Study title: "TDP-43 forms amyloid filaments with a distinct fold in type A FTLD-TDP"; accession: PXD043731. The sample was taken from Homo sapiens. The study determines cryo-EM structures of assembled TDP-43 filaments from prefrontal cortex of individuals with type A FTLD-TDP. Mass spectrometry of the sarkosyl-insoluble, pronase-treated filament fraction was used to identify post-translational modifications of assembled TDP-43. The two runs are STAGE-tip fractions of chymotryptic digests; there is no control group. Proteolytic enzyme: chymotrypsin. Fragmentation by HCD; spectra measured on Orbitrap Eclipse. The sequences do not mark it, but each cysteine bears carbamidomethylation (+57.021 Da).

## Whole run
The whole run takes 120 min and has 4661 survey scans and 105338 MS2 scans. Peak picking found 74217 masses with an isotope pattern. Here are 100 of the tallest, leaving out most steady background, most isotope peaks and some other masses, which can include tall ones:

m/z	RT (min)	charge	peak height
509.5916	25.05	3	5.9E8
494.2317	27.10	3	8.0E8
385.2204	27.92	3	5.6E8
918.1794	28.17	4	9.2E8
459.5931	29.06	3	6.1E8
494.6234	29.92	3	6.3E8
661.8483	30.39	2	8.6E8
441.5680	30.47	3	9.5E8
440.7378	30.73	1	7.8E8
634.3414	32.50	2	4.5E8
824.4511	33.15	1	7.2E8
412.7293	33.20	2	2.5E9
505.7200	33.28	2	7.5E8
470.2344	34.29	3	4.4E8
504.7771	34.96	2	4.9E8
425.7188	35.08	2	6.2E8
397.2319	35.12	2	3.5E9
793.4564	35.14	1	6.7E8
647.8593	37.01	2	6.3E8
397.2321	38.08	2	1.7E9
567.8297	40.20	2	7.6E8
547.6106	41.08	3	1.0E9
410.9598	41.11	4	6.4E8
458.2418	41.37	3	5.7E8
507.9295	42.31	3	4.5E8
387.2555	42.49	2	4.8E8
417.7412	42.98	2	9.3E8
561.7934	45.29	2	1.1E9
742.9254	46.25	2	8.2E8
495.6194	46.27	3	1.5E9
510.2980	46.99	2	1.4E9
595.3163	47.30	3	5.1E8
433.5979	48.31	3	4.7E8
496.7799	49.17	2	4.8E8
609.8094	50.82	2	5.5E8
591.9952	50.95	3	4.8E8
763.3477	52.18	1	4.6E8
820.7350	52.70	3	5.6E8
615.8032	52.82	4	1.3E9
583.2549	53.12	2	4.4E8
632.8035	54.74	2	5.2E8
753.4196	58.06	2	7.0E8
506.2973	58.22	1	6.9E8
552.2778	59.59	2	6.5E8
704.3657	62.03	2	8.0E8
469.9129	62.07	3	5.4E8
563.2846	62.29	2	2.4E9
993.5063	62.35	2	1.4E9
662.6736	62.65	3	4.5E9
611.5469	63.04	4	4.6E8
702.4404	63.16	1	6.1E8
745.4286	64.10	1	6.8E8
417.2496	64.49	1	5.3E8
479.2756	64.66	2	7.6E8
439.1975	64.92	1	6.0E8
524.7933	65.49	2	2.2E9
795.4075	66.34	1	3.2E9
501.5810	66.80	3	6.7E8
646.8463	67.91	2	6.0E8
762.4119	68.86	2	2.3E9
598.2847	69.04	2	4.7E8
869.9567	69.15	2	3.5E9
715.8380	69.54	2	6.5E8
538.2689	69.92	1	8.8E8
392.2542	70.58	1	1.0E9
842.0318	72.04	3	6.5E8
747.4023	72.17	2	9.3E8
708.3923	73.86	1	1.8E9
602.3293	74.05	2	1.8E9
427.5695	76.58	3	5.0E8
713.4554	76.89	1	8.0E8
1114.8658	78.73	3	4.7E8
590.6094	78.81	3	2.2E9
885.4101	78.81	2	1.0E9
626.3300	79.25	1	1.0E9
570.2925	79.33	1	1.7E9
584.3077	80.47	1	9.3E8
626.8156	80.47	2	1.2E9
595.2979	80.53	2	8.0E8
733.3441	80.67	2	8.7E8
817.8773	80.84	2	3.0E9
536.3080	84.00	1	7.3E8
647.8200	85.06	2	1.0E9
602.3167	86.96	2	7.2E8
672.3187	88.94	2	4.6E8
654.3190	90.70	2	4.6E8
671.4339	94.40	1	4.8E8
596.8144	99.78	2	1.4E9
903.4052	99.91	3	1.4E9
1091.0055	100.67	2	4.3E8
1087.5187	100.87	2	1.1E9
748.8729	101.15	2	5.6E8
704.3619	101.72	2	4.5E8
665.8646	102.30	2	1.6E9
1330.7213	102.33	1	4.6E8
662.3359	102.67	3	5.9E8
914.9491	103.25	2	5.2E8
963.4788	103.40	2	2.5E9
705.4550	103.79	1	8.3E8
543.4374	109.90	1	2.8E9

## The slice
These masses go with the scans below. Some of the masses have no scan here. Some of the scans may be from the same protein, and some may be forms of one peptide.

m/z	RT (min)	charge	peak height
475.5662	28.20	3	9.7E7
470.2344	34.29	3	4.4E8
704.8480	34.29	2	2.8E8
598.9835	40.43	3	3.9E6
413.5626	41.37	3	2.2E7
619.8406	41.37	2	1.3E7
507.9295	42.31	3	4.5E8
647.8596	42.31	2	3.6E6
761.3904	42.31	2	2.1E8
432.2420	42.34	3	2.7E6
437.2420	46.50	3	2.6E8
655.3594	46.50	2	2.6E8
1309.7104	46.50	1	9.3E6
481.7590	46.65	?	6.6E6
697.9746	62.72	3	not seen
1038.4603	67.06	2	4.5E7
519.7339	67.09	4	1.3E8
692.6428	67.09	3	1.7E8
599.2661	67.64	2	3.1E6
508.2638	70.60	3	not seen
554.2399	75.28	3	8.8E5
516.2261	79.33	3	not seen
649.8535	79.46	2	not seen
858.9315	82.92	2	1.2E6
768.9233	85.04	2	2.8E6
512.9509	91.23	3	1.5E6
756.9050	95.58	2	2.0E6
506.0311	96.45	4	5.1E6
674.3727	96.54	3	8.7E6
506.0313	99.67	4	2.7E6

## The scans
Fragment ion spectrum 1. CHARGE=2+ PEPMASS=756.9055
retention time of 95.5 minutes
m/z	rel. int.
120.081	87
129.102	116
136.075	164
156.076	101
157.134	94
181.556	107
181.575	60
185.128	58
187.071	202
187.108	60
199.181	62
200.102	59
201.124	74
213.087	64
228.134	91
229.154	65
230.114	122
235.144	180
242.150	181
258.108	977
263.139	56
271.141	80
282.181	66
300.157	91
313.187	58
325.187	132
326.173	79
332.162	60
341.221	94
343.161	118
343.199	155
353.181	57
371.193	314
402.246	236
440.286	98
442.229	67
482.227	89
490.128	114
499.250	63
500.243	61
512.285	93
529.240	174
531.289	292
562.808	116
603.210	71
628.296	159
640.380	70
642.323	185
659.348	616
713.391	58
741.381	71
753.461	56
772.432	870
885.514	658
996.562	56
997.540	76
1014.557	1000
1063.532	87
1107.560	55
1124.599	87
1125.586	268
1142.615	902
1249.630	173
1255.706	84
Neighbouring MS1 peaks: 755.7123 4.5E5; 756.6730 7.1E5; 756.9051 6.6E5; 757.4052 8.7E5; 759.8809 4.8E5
Fragment matches:
  402.246 y3 +RNL
  531.289 y4 +E
  659.348 y5 +Q
  772.432 y6 +I
  885.514 y7 +I
  1014.557 y8 +E
  1142.615 y9 +Q
  1255.706 y10 +L
  187.071 b2 +AD
  258.108 b3 +A
  371.193 b4 +L
  499.250 b5 +Q
  628.296 b6 +E
  741.381 b7 +I
  228.134 y2-H2O
  642.323 y5-NH3
  997.540 y8-NH3
  1124.599 y9-H2O
  1125.586 y9-NH3
  562.808 y9-H2O++
  353.181 b4-H2O
  482.227 b5-NH3
  230.114 a3
  343.199 a4
  157.134 AL-CO internal
  185.128 AL internal
  242.150 LQ internal
  300.157 DAL internal
  313.187 ALQ internal
  442.229 ALQE internal
Assignment: ADALQEIIQERNL (prob. 99%)

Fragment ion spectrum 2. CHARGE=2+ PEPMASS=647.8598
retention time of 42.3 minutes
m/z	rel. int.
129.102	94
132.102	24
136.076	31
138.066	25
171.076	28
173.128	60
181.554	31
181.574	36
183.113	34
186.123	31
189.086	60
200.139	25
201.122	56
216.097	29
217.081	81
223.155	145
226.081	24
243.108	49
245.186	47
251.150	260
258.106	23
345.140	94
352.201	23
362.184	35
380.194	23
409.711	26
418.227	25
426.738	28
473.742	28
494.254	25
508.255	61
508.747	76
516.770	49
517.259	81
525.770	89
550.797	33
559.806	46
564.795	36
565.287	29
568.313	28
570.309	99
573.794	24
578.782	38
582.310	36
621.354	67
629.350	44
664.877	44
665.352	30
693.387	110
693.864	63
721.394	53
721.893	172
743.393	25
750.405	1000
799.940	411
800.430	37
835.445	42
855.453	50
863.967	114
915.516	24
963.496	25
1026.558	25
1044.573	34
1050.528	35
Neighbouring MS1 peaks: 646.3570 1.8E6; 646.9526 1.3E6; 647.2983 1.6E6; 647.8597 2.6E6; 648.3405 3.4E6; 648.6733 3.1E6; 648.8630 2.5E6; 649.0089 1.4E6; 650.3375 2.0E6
Fragment matches:
  132.102 y1 +L
  245.186 y2 +L
  915.516 y8
  1044.573 y9 +E
  251.150 b2 +HL
  380.194 b3 +E
  721.394 b6 +KNV
  835.445 b7 +N
  418.227 b7++
  963.496 b8 +Q
  1050.528 b9 +S
  525.770 b9++
  582.310 b10++ +L
  1026.558 y9-H2O
  362.184 b3-H2O
  409.711 b7-NH3++
  473.742 b8-NH3++
  516.770 b9-H2O++
  517.259 b9-NH3++
  573.794 b10-NH3++
  223.155 a2
  352.201 a3
Assignment: HLEKNVNQSLL (prob. 99%)

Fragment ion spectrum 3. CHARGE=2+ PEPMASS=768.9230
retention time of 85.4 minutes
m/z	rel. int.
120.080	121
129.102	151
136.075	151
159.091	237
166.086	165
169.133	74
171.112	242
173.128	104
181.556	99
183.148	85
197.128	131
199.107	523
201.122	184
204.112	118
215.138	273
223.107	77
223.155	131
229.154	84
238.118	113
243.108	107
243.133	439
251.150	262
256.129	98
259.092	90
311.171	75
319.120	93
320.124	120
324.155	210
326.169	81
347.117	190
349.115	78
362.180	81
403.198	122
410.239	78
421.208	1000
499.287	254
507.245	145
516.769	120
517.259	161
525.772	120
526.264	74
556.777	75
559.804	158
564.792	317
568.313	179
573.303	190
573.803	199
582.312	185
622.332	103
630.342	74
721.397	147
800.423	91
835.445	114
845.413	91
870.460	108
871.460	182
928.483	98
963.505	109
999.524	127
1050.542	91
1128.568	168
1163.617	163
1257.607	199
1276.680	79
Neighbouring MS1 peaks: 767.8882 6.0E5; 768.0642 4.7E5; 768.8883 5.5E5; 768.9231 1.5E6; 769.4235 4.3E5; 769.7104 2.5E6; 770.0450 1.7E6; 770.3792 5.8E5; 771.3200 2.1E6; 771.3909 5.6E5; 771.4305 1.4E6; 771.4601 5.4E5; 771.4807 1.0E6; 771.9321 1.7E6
Relative to scan 2, the neutral mass is about 242.13 Da heavier. Shared peaks include that scan's b2, b6, b7, b8, b9, b9++ and b10++. Shifted by that mass: that scan's b3 to 622.332 (b5 here).
Fragment matches:
  251.150 b2 +HL
  622.332 b5 +EKN
  721.397 b6 +V
  835.445 b7 +N
  963.505 b8 +Q
  1050.542 b9 +S
  525.772 b9++
  1163.617 b10 +L
  582.312 b10++
  1276.680 b11 +L
  243.133 y2-H2O
  362.180 b3-H2O
  516.769 b9-H2O++
  517.259 b9-NH3++
  573.303 b10-H2O++
  573.803 b10-NH3++
  630.342 b11-NH3++
  223.155 a2
Assignment: HLEKNVNQSLLEL (prob. 99%)

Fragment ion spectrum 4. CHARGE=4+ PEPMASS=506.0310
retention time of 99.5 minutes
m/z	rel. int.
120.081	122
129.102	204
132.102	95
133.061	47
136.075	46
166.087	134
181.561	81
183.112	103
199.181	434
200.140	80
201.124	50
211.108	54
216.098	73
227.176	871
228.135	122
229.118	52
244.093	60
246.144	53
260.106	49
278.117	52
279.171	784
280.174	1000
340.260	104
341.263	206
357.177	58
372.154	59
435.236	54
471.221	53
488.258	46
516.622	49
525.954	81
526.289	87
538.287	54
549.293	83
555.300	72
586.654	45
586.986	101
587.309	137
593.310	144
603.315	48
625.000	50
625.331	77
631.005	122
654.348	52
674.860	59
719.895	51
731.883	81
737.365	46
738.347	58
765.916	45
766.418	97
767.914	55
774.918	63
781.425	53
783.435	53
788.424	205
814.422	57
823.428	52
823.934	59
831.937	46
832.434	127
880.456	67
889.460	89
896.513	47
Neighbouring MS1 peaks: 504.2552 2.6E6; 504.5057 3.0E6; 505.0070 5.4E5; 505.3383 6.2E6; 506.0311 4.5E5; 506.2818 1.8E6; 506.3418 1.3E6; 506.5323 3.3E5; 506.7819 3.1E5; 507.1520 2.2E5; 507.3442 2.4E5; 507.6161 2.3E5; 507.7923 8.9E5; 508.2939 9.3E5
Fragment matches:
  132.102 y1 +L
  246.144 y2 +N
  228.135 b2 +LN
  357.177 b3 +E
  783.435 b7
  896.513 b8 +I
  719.895 b13++
  788.424 b14++ +H
  525.954 b14+++
  229.118 y2-NH3
  737.365 y7-H2O
  738.347 y7-NH3
  211.108 b2-NH3
  766.418 b7-NH3
  200.140 a2
  526.289 b14+++ isotope
Assignment: LNEQVKAIKELGDHVTNL (prob. 90%)

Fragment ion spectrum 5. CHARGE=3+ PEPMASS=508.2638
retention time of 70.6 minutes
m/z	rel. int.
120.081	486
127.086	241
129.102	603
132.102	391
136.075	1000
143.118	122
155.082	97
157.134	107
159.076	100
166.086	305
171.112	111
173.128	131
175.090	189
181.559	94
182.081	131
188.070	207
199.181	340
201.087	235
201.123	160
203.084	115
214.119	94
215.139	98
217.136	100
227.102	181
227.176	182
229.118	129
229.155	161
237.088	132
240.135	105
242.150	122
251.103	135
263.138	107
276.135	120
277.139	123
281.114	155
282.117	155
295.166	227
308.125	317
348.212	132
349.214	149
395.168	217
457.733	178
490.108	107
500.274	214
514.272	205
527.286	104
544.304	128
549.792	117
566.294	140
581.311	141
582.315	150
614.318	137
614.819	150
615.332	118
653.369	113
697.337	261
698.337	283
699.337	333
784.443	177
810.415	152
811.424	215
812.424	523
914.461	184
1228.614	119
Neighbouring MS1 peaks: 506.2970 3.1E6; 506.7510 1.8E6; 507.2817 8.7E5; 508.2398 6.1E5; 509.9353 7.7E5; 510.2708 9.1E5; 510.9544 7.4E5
Fragment matches:
  132.102 y1 +L
  295.166 y2 +Y
  544.304 b5
  914.461 b9
  457.733 b9++
  514.272 b10++ +L
  549.792 b11++ +A
  614.318 b12++ +E
  527.286 b5-NH3
  242.150 GLA internal
  136.075 imm(Y)
  614.819 b12++ isotope
Assignment: RKMGAPESGLAEYL as its M+1 isotope (prob. 90%)

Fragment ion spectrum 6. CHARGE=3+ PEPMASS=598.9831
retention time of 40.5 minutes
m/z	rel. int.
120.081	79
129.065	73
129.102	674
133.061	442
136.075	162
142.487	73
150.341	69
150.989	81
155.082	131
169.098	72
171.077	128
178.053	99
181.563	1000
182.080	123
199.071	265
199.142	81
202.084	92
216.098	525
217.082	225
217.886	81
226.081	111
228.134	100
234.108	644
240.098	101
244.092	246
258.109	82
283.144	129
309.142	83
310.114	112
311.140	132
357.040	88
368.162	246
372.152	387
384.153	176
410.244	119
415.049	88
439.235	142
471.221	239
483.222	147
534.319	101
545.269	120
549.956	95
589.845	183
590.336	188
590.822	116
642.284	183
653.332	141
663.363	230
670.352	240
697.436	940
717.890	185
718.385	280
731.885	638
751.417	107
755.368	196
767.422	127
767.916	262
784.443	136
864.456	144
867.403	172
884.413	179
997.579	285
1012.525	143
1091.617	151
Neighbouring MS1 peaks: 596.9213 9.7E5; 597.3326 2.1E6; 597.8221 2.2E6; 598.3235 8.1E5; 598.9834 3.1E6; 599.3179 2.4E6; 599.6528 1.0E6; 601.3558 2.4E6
Fragment matches:
  133.061 y1 +N
  234.108 y2 +T
  642.284 y6
  755.368 y7 +L
  884.413 y8 +E
  244.092 b2 +NE
  372.152 b3 +Q
  471.221 b4 +V
  670.352 b6 +KA
  663.363 b12++
  731.885 b13++ +H
  217.082 y2-NH3
  767.422 y14-H2O++
  767.916 y14-NH3++
  226.081 b2-H2O
  653.332 b6-NH3
  216.098 a2
  310.114 GDH internal
Assignment: NEQVKAIKELGDHVTN (prob. 99%)

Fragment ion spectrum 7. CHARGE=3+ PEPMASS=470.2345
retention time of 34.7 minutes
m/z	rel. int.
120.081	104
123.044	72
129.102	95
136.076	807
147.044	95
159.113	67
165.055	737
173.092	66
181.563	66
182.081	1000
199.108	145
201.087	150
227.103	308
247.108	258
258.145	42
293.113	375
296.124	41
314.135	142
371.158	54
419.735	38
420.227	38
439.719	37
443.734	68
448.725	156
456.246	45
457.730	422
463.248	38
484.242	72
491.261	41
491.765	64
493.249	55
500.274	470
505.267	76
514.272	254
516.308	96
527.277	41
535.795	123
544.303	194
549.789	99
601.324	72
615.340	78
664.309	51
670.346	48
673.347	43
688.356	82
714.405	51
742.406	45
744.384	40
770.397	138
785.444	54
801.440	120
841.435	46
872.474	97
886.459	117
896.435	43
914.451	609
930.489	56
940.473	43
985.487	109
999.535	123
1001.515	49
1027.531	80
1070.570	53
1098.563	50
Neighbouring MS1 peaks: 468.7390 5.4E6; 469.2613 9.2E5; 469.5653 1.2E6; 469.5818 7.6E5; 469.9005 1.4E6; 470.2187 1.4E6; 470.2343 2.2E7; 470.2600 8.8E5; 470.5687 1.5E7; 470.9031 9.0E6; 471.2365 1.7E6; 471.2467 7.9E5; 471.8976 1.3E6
Fragment matches:
  182.081 y1 +Y
  544.303 b5
  770.397 b7 +PE
  914.451 b9 +SG
  457.730 b9++
  1027.531 b10 +L
  514.272 b10++
  1098.563 b11 +A
  549.789 b11++
  293.113 y2-H2O
  527.277 b5-NH3
  896.435 b9-H2O
  448.725 b9-H2O++
  505.267 b10-H2O++
  516.308 a5
  742.406 a7
  886.459 a9
  999.535 a10
  1070.570 a11
  173.092 AE-CO internal
  199.108 PE-CO internal
  201.087 AE internal
  227.103 PE internal
  258.145 SGL internal
  296.124 PES-H2O internal
  314.135 PES internal
  371.158 PESG internal
  484.242 PESGL internal
  136.076 imm(Y)
Assignment: RKMGAPESGLAEY (prob. 99%)

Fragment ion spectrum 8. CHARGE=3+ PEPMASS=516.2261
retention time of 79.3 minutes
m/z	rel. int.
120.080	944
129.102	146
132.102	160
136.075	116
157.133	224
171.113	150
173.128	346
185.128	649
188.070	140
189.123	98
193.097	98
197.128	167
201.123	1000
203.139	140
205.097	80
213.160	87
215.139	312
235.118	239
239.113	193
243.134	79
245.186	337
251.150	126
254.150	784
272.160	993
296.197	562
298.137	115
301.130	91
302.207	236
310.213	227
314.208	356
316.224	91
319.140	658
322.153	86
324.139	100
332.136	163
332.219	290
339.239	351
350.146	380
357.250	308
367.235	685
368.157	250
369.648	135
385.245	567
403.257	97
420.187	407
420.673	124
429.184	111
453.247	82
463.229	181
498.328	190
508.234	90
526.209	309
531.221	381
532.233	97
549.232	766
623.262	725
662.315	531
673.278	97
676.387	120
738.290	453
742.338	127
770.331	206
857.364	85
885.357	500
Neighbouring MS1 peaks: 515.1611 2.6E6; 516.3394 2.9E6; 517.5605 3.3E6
Fragment matches:
  319.140 y2 +HY
  420.187 y3 +T
  549.232 y4 +E
  662.315 y5 +I
  350.146 b3 +DPH
  463.229 b4 +L
  623.262 b5 +C
  738.290 b6 +D
  369.648 b6++
  885.357 b7 +F
  301.130 y2-H2O
  531.221 y4-H2O
  332.136 b3-H2O
  322.153 a3
  857.364 a7
  368.157 ETH internal
  508.234 PHLC internal
  526.209 HLCD internal
  770.331 PHLCDF internal
  120.080 imm(F)
  136.075 imm(Y)
Assignment: DPHLCDFIETHY (prob. 99%)

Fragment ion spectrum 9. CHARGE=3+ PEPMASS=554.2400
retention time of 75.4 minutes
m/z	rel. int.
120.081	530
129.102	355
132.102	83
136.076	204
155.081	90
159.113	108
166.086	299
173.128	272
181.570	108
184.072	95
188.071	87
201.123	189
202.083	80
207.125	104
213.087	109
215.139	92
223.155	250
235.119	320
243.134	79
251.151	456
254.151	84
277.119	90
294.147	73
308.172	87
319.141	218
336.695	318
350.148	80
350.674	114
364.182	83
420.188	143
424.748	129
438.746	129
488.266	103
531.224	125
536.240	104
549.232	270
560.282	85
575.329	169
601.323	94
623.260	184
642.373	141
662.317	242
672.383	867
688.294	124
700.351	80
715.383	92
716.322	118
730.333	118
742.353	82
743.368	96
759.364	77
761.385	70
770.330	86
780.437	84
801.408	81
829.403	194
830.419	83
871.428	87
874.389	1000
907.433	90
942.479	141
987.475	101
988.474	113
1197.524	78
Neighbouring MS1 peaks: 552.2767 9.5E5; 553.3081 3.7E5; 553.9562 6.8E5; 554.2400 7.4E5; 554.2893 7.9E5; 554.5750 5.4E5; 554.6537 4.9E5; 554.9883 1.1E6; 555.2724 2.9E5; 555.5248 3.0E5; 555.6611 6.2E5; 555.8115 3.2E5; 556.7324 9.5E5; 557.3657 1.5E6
Relative to scan 8, the neutral mass is about 114.04 Da heavier. The peaks in common include that scan's y2, y3, y4 and y5.
Fragment matches:
  319.141 y2 +HY
  420.188 y3 +T
  549.232 y4 +E
  662.317 y5 +I
  1197.524 y9
  716.322 y11++ +PH
  531.224 y4-H2O
  202.083 a2
  120.081 imm(F)
  136.076 imm(Y)
Assignment: NDPHLCDFIETHY (prob. 99%)

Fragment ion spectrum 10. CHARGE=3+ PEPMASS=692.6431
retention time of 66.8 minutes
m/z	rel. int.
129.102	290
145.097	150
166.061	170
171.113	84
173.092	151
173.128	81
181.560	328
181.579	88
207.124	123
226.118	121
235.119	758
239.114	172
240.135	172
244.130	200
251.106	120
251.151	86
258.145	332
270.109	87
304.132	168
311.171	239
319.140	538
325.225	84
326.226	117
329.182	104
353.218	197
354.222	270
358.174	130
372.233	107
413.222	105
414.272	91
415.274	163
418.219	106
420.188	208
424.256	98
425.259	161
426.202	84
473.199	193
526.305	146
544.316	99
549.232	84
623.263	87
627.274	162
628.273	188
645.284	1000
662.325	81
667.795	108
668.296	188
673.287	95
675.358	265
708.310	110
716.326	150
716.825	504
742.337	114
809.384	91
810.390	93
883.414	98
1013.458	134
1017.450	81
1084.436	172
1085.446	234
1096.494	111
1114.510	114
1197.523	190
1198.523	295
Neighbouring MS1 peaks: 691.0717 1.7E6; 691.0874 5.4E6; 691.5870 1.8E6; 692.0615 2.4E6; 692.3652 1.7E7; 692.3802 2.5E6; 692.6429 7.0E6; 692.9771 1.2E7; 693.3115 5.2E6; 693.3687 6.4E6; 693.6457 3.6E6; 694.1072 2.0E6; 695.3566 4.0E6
Relative to scan 9, the neutral mass is about 415.21 Da heavier. Recurring here: that scan's y2, y3, y4, y9 and y11++.
Fragment matches:
  319.140 y2 +HY
  420.188 y3 +T
  549.232 y4 +E
  809.384 y6 +FI
  1084.436 y8 +CD
  1197.523 y9 +L
  667.795 y10++ +H
  716.326 y11++ +P
  173.092 b2 +AT
  645.284 b6
  742.337 b7 +P
  270.109 b3-H2O
  627.274 b6-H2O
  145.097 a2
  358.174 DKN internal
  473.199 DKND internal
  623.263 PHLCD internal
  810.390 y6 isotope
  1085.446 y8 isotope
Assignment: ATDKNDPHLCDFIETHY (prob. 99%)

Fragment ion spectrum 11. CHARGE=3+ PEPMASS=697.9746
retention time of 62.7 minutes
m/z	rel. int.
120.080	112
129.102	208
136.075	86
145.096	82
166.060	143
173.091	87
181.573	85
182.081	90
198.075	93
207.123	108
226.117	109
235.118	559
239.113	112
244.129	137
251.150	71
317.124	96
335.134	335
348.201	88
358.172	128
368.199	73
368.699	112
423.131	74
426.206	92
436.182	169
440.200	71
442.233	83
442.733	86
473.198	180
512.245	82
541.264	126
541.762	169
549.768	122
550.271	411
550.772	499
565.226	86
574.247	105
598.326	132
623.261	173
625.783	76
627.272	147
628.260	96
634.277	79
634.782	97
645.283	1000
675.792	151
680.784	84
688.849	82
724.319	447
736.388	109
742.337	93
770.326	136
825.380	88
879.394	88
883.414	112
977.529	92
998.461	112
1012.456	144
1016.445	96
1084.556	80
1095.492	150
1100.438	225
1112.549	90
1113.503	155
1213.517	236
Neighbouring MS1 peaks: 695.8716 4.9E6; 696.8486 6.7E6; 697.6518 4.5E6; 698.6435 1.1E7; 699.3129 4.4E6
Relative to scan 10, the neutral mass is about 15.99 Da heavier. Recurring here: scan 10's b2, b6 and b7. Shifted by that mass: scan 10's y2 to 335.134, y3 to 436.182, y4 to 565.226, y6 to 825.380, y8 to 1100.438.
Fragment matches:
  182.081 y1 +Y
  335.134 y2 +H(ox)
  436.182 y3 +T
  565.226 y4 +E
  825.380 y6 +FI
  1100.438 y8 +CD
  1213.517 y9 +L
  675.792 y10++ +H
  724.319 y11++ +P
  173.091 b2 +AT
  645.283 b6
  742.337 b7 +P
  879.394 b8 +H
  440.200 b8++
  634.277 b11++ +LCD
  317.124 y2-H2O
  512.245 b5-H2O
  627.272 b6-H2O
  628.260 b6-NH3
  145.096 a2
  348.201 PHL internal
  358.172 DKN internal
  423.131 CDF internal
  473.198 DKND internal
  623.261 PHLCD internal
  770.326 PHLCDF internal
  120.080 imm(F)
  136.075 imm(Y)
  634.782 b11++ isotope
Assignment: ATDKNDPHLCDFIETH(ox)Y (prob. 75%) / another sequence or form (prob. 25%)

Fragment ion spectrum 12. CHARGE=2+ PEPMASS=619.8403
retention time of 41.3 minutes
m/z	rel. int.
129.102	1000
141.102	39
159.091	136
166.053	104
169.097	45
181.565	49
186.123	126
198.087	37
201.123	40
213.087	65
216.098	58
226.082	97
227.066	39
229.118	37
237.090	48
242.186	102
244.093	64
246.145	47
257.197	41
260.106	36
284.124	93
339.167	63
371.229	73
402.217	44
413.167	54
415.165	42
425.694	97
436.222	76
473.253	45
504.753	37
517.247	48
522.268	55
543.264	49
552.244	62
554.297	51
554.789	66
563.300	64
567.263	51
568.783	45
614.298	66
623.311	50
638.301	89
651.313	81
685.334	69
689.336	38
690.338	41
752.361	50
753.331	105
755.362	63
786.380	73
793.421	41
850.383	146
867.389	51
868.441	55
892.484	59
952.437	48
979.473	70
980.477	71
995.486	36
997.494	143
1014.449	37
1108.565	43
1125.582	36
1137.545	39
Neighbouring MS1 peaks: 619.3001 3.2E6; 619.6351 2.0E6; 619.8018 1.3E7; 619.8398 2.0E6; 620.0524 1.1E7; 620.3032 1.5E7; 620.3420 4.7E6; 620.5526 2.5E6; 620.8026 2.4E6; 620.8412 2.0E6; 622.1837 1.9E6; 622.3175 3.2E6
Fragment matches:
  246.145 y2 +NL
  755.362 y7
  868.441 y8 +L
  997.494 y9 +E
  1125.582 y10 +K
  563.300 y10++
  242.186 b2 +IK
  371.229 b3 +E
  793.421 b7
  892.484 b8 +V
  554.297 b10++ +TN
  229.118 y2-NH3
  979.473 y9-H2O
  980.477 y9-NH3
  1108.565 y10-NH3
  554.789 y10-NH3++
Assignment: IKELGDHVTNL (prob. 99%)

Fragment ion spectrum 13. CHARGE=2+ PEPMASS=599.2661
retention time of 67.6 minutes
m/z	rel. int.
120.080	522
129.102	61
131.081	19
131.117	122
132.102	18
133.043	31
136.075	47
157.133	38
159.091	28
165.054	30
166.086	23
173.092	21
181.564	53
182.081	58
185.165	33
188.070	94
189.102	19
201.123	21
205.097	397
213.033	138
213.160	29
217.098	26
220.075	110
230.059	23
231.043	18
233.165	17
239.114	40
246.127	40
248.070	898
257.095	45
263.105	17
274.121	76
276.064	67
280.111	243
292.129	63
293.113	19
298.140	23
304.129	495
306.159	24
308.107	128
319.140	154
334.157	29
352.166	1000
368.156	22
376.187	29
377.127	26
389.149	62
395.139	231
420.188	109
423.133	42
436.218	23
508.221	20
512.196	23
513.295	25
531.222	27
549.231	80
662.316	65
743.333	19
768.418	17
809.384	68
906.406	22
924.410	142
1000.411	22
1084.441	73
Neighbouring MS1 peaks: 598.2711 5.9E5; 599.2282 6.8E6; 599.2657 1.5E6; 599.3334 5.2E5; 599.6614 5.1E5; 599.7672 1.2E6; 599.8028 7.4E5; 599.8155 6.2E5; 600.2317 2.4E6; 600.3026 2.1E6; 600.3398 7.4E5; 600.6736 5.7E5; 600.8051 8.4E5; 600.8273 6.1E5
Compared with scan 8, this peptide measures about 349.14 Da lighter. Recurring here: scan 8's y2, y3, y4 and y5. Moved by the same mass: scan 8's b5 to 274.121 (b2 here), b6 to 389.149 (b3 here).
Fragment matches:
  182.081 y1 +Y
  319.140 y2 +H
  420.188 y3 +T
  549.231 y4 +E
  662.316 y5 +I
  809.384 y6 +F
  924.410 y7 +D
  1084.441 y8 +C
  274.121 b2 +LC
  389.149 b3 +D
  531.222 y4-H2O
  906.406 y7-H2O
  246.127 a2
  368.156 ETH internal
  376.187 DFI internal
  423.133 CDF internal
  120.080 imm(F)
  133.043 imm(C(cam))
  136.075 imm(Y)
Assignment: LCDFIETHY (prob. 99%)

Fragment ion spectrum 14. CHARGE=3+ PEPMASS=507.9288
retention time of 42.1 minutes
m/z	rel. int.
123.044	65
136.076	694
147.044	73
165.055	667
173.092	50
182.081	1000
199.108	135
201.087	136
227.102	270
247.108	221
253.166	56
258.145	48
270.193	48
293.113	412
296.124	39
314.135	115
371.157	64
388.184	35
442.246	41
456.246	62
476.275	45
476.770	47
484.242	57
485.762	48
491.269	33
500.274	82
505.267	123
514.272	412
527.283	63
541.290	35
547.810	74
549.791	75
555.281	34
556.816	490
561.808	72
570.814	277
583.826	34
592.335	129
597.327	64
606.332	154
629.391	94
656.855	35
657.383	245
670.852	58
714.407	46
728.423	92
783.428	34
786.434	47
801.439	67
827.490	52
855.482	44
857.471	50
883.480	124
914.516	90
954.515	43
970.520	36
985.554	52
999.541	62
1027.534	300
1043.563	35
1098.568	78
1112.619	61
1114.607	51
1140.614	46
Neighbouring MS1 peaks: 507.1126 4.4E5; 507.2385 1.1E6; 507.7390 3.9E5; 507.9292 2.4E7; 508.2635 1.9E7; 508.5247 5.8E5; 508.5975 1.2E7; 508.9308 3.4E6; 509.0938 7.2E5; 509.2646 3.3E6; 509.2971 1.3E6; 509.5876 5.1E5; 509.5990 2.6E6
Compared with scan 7, this peptide measures about 113.08 Da heavier. Recurring here: scan 7's y1. Moved by the same mass, divided by the ion's charge: scan 7's b5 to 657.383 (b6 here), b7 to 883.480 (b8 here), b9 to 1027.534 (b10 here), b9++ to 514.272 (b10++ here), b10 to 1140.614 (b11 here).
Fragment matches:
  182.081 y1 +Y
  270.193 b2 +LR
  657.383 b6
  883.480 b8 +PE
  442.246 b8++
  970.520 b9 +S
  485.762 b9++
  1027.534 b10 +G
  514.272 b10++
  1140.614 b11 +L
  570.814 b11++
  606.332 b12++ +A
  670.852 b13++ +E
  293.113 y2-H2O
  253.166 b2-NH3
  505.267 b10-H2O++
  561.808 b11-H2O++
  597.327 b12-H2O++
  629.391 a6
  855.482 a8
  999.541 a10
  1112.619 a11
  173.092 AE-CO internal
  199.108 PE-CO internal
  201.087 AE internal
  227.102 PE internal
  258.145 SGL internal
  296.124 PES-H2O internal
  314.135 PES internal
  371.157 PESG internal
  484.242 PESGL internal
  555.281 PESGLA internal
  136.076 imm(Y)
Assignment: LRKMGAPESGLAEY (prob. 99%)

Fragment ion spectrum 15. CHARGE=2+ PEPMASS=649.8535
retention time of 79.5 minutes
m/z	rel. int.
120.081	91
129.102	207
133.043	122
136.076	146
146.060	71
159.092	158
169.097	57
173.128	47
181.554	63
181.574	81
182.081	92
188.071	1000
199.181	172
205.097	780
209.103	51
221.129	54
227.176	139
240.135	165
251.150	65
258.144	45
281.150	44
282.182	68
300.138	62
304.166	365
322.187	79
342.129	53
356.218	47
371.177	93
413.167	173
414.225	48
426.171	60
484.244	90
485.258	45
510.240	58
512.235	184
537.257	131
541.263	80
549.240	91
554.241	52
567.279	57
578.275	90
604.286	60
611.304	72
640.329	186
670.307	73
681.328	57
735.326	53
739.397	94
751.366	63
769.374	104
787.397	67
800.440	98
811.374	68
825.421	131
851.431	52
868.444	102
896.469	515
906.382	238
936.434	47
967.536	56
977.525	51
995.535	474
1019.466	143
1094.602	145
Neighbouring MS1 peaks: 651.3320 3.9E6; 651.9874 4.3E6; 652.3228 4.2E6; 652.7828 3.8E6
Fragment matches:
  205.097 y1 +W
  304.166 y2 +V
  227.176 b2 +LL
  356.218 b3 +E
  825.421 b7
  896.469 b8 +A
  995.535 b9 +V
  1094.602 b10 +V
  282.182 b5-H2O++
  977.525 b9-H2O
  199.181 a2
  342.129 PDE internal
  413.167 PDEA internal
  512.235 PDEAV internal
  611.304 PDEAVV internal
  159.092 imm(W)
Assignment: LLEKPDEAVVW (prob. 99%)

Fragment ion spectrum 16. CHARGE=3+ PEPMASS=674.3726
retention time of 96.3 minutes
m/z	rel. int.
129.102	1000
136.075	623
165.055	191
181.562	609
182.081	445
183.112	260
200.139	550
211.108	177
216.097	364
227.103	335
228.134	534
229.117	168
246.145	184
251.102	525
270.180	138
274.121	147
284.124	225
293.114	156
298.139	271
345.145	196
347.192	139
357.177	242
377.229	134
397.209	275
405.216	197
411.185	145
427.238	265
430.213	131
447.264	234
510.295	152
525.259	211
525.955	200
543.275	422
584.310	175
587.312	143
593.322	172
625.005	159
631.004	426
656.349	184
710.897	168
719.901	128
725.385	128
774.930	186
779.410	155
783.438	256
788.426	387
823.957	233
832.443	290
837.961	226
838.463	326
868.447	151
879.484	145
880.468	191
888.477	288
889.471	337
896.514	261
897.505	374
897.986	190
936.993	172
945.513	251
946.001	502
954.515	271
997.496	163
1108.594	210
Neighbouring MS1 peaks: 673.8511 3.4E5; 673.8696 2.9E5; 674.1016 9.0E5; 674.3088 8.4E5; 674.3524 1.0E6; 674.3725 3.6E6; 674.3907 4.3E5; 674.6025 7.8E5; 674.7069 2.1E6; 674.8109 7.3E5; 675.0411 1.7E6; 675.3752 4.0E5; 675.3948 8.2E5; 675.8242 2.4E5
Same neutral mass as scan 4, in a different charge state, but 3 min earlier. The peaks in common include scan 4's b2, b3, b7, b8, b13++, b14++ and y2.
Fragment matches:
  246.145 y2 +NL
  347.192 y3 +T
  868.447 y8
  997.496 y9 +E
  897.505 y16++
  954.515 y17++ +N
  228.134 b2 +LN
  357.177 b3 +E
  584.310 b5 +QV
  783.438 b7 +KA
  896.514 b8 +I
  719.901 b13++
  788.426 b14++ +H
  837.961 b15++ +V
  888.477 b16++ +T
  945.513 b17++ +N
  229.117 y2-NH3
  823.957 y15-H2O++
  946.001 y17-NH3++
  211.108 b2-NH3
  879.484 b8-NH3
  710.897 b13-H2O++
  779.410 b14-H2O++
  936.993 b17-NH3++
  200.139 a2
  838.463 b15++ isotope
Assignment: LNEQVKAIKELGDHVTNL (prob. 99%)

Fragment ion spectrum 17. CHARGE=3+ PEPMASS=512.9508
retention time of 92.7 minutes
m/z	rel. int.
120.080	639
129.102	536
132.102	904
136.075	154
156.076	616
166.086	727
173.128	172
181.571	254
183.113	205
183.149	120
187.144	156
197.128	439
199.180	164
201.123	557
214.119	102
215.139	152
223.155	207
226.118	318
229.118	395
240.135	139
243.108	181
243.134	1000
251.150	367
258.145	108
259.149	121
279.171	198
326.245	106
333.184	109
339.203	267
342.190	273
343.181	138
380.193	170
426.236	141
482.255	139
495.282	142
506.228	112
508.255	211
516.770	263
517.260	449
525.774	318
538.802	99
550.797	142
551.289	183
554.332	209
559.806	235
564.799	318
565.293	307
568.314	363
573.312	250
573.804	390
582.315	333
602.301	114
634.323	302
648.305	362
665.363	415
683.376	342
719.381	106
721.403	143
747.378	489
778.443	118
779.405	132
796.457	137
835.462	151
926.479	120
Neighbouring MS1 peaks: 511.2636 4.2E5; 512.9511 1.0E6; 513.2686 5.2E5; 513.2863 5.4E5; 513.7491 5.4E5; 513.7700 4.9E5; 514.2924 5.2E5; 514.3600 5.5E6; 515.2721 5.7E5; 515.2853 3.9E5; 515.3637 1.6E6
The same neutral mass as scan 3, in a different charge state, but 7 min later. Recurring here: that scan's b2, b6, b9++ and b10++.
Fragment matches:
  132.102 y1 +L
  251.150 b2 +HL
  380.193 b3 +E
  721.403 b6 +KNV
  482.255 b8++ +NQ
  525.774 b9++ +S
  582.315 b10++ +L
  243.134 y2-H2O
  516.770 b9-H2O++
  517.260 b9-NH3++
  573.312 b10-H2O++
  573.804 b10-NH3++
  223.155 a2
Assignment: HLEKNVNQSLLEL (prob. 99%)

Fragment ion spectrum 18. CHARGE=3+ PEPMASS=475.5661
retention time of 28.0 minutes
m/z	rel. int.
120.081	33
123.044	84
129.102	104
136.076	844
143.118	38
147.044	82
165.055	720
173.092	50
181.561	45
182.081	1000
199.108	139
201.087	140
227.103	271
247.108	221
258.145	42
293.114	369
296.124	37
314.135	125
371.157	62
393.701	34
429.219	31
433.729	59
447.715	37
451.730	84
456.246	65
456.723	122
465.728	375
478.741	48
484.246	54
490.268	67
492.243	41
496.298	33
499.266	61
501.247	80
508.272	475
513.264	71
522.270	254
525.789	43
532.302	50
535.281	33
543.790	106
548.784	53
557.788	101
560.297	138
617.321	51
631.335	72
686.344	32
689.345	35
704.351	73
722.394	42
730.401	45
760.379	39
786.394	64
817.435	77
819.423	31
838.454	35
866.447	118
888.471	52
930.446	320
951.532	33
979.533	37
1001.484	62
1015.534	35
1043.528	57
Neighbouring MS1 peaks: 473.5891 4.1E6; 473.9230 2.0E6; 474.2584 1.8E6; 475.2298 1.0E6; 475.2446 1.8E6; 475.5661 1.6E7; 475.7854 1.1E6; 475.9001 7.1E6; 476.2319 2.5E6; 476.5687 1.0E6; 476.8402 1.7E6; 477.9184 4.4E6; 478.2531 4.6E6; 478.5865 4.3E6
Against scan 7, this peptide measures about 15.99 Da heavier. The peaks in common include that scan's y1. Shifted by that mass, divided by the ion's charge: scan 7's b5 to 560.297, b7 to 786.394, b9 to 930.446, b9++ to 465.728, b10 to 1043.528.
Fragment matches:
  182.081 y1 +Y
  560.297 b5
  786.394 b7 +PE
  393.701 b7++
  930.446 b9 +SG
  465.728 b9++
  1043.528 b10 +L
  522.270 b10++
  557.788 b11++ +A
  293.114 y2-H2O
  496.298 b5-CH4SO
  722.394 b7-CH4SO
  866.447 b9-CH4SO
  456.723 b9-H2O++
  979.533 b10-CH4SO
  513.264 b10-H2O++
  548.784 b11-H2O++
  532.302 a5
  1015.534 a10
  173.092 AE-CO internal
  199.108 PE-CO internal
  201.087 AE internal
  227.103 PE internal
  258.145 SGL internal
  296.124 PES-H2O internal
  314.135 PES internal
  371.157 PESG internal
  136.076 imm(Y)
Assignment: RKM(ox)GAPESGLAEY (prob. 99%)

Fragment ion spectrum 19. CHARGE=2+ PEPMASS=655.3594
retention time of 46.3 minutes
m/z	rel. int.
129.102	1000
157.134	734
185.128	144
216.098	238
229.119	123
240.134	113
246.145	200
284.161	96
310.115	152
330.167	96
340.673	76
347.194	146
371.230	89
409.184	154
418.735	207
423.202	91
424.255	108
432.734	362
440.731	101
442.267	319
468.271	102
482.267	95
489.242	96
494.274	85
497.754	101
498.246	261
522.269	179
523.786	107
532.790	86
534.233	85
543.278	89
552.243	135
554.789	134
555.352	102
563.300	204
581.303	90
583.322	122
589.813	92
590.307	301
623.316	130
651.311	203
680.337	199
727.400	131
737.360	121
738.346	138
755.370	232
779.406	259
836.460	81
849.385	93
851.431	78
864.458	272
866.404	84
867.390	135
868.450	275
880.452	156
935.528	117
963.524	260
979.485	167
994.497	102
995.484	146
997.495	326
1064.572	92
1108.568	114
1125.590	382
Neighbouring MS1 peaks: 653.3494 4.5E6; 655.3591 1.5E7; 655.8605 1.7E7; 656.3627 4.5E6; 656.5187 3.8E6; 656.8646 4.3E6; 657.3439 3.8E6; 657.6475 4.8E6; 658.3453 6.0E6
Relative to scan 12, the neutral mass is about 71.04 Da heavier. Shared peaks include that scan's y2, y7, y8, y9, y10 and y10++. Shifted by that mass, divided by the ion's charge: that scan's b3 to 442.267 (b4 here), b7 to 864.458 (b8 here), b8 to 963.524 (b9 here), b10++ to 589.813 (b11++ here).
Fragment matches:
  246.145 y2 +NL
  347.194 y3 +T
  583.322 y5 +HV
  755.370 y7 +GD
  868.450 y8 +L
  997.495 y9 +E
  1125.590 y10 +K
  563.300 y10++
  185.128 b2 +AI
  442.267 b4 +KE
  555.352 b5 +L
  727.400 b7 +GD
  864.458 b8 +H
  432.734 b8++
  963.524 b9 +V
  482.267 b9++
  1064.572 b10 +T
  532.790 b10++
  589.813 b11++ +N
  229.119 y2-NH3
  330.167 y3-NH3
  680.337 y6-H2O
  340.673 y6-H2O++
  737.360 y7-H2O
  738.346 y7-NH3
  851.431 y8-NH3
  979.485 y9-H2O
  1108.568 y10-NH3
  554.789 y10-NH3++
  424.255 b4-H2O
  523.786 b10-H2O++
  581.303 b11-NH3++
  157.134 a2
  836.460 a8
  935.528 a9
  216.098 TN internal
  310.115 GDH internal
  371.230 IKE internal
  409.184 GDHV internal
  423.202 LGDH internal
Assignment: AIKELGDHVTNL (prob. 99%)

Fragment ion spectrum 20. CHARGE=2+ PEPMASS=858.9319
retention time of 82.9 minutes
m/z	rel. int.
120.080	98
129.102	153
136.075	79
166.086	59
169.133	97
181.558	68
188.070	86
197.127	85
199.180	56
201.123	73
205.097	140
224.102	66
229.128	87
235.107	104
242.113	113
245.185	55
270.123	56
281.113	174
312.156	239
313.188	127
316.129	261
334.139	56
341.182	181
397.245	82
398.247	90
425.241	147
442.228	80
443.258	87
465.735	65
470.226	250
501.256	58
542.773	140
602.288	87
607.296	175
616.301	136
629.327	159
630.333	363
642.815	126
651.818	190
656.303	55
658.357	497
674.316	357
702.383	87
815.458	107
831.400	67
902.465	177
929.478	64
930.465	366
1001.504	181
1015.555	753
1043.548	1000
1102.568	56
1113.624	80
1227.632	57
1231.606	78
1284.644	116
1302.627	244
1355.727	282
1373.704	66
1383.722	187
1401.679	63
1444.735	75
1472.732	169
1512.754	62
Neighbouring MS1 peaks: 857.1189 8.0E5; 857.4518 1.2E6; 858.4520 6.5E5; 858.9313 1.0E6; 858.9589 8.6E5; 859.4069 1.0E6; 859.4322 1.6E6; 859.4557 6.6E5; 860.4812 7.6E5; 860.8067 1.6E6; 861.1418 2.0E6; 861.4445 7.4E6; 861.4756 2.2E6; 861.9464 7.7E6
Fragment matches:
  205.097 y1 +W
  334.139 y2 +E
  674.316 y6
  831.400 b9
  930.465 b10 +V
  465.735 b10++
  1043.548 b11 +I
  1227.632 b13 +PS
  1284.644 b14 +G
  1383.722 b15 +V
  1512.754 b16 +E
  316.129 y2-H2O
  656.303 b7-NH3
  902.465 a10
  1015.555 a11
  1355.727 a15
  224.102 PSG-H2O internal
  242.113 PSG internal
  341.182 PSGV internal
  397.245 SVIP internal
  470.226 PSGVE internal
Assignment: SSSGRPTASVIPSGVEW (prob. 90%)

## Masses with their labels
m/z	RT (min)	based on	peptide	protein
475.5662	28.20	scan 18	RKM(ox)GAPESGLAEY	FTH1
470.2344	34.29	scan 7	RKMGAPESGLAEY	FTH1
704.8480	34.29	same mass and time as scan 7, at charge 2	RKMGAPESGLAEY	FTH1
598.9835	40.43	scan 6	NEQVKAIKELGDHVTN	FTH1
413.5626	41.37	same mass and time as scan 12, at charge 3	IKELGDHVTNL	FTH1
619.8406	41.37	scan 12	IKELGDHVTNL	FTH1
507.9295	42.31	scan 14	LRKMGAPESGLAEY	FTH1
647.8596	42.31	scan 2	HLEKNVNQSLL	FTH1 (or a close relative)
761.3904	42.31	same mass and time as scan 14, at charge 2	LRKMGAPESGLAEY	FTH1
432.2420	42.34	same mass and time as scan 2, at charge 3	HLEKNVNQSLL	FTH1 (or a close relative)
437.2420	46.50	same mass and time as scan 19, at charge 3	AIKELGDHVTNL	FTH1
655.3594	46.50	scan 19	AIKELGDHVTNL	FTH1
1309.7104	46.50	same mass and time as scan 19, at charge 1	AIKELGDHVTNL	FTH1
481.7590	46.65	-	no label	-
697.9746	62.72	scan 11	ATDKNDPHLCDFIETH(ox)Y (uncertain)	FTH1, if the peptide is right
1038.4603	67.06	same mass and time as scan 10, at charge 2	ATDKNDPHLCDFIETHY	FTH1
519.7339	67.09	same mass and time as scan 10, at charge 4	ATDKNDPHLCDFIETHY	FTH1
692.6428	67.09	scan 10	ATDKNDPHLCDFIETHY	FTH1
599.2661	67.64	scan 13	LCDFIETHY	FTH1
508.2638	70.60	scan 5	RKMGAPESGLAEYL as its M+1 isotope	FTH1
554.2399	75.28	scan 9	NDPHLCDFIETHY	FTH1
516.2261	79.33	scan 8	DPHLCDFIETHY	FTH1
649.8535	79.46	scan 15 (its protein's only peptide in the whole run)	LLEKPDEAVVW	NUBP2 (rests on one peptide)
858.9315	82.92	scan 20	SSSGRPTASVIPSGVEW	SQOR
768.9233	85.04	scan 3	HLEKNVNQSLLEL	FTH1
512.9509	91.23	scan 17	HLEKNVNQSLLEL	FTH1
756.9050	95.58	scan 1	ADALQEIIQERNL	SQOR
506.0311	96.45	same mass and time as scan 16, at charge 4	LNEQVKAIKELGDHVTNL	FTH1
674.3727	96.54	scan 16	LNEQVKAIKELGDHVTNL	FTH1
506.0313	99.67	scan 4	LNEQVKAIKELGDHVTNL	FTH1

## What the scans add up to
- Scans 1 and 20: 2 peptides of Sulfide:quinone oxidoreductase, mitochondrial (SQOR, Q9Y6N5). These scans cover residues 97-113 and 243-255 of its 450 residues.
- Scans 2, 3, 4, 5, 6, 7, 8, 9, 10, 12, 13, 14, 16, 17, 18 and 19: 13 peptides of Ferritin heavy chain (FTH1, P02794). These scans cover residues 106-118 and 122-170 of its 183 residues. 1 of the peptides could also come from a close relative. Scan 11 may belong here too.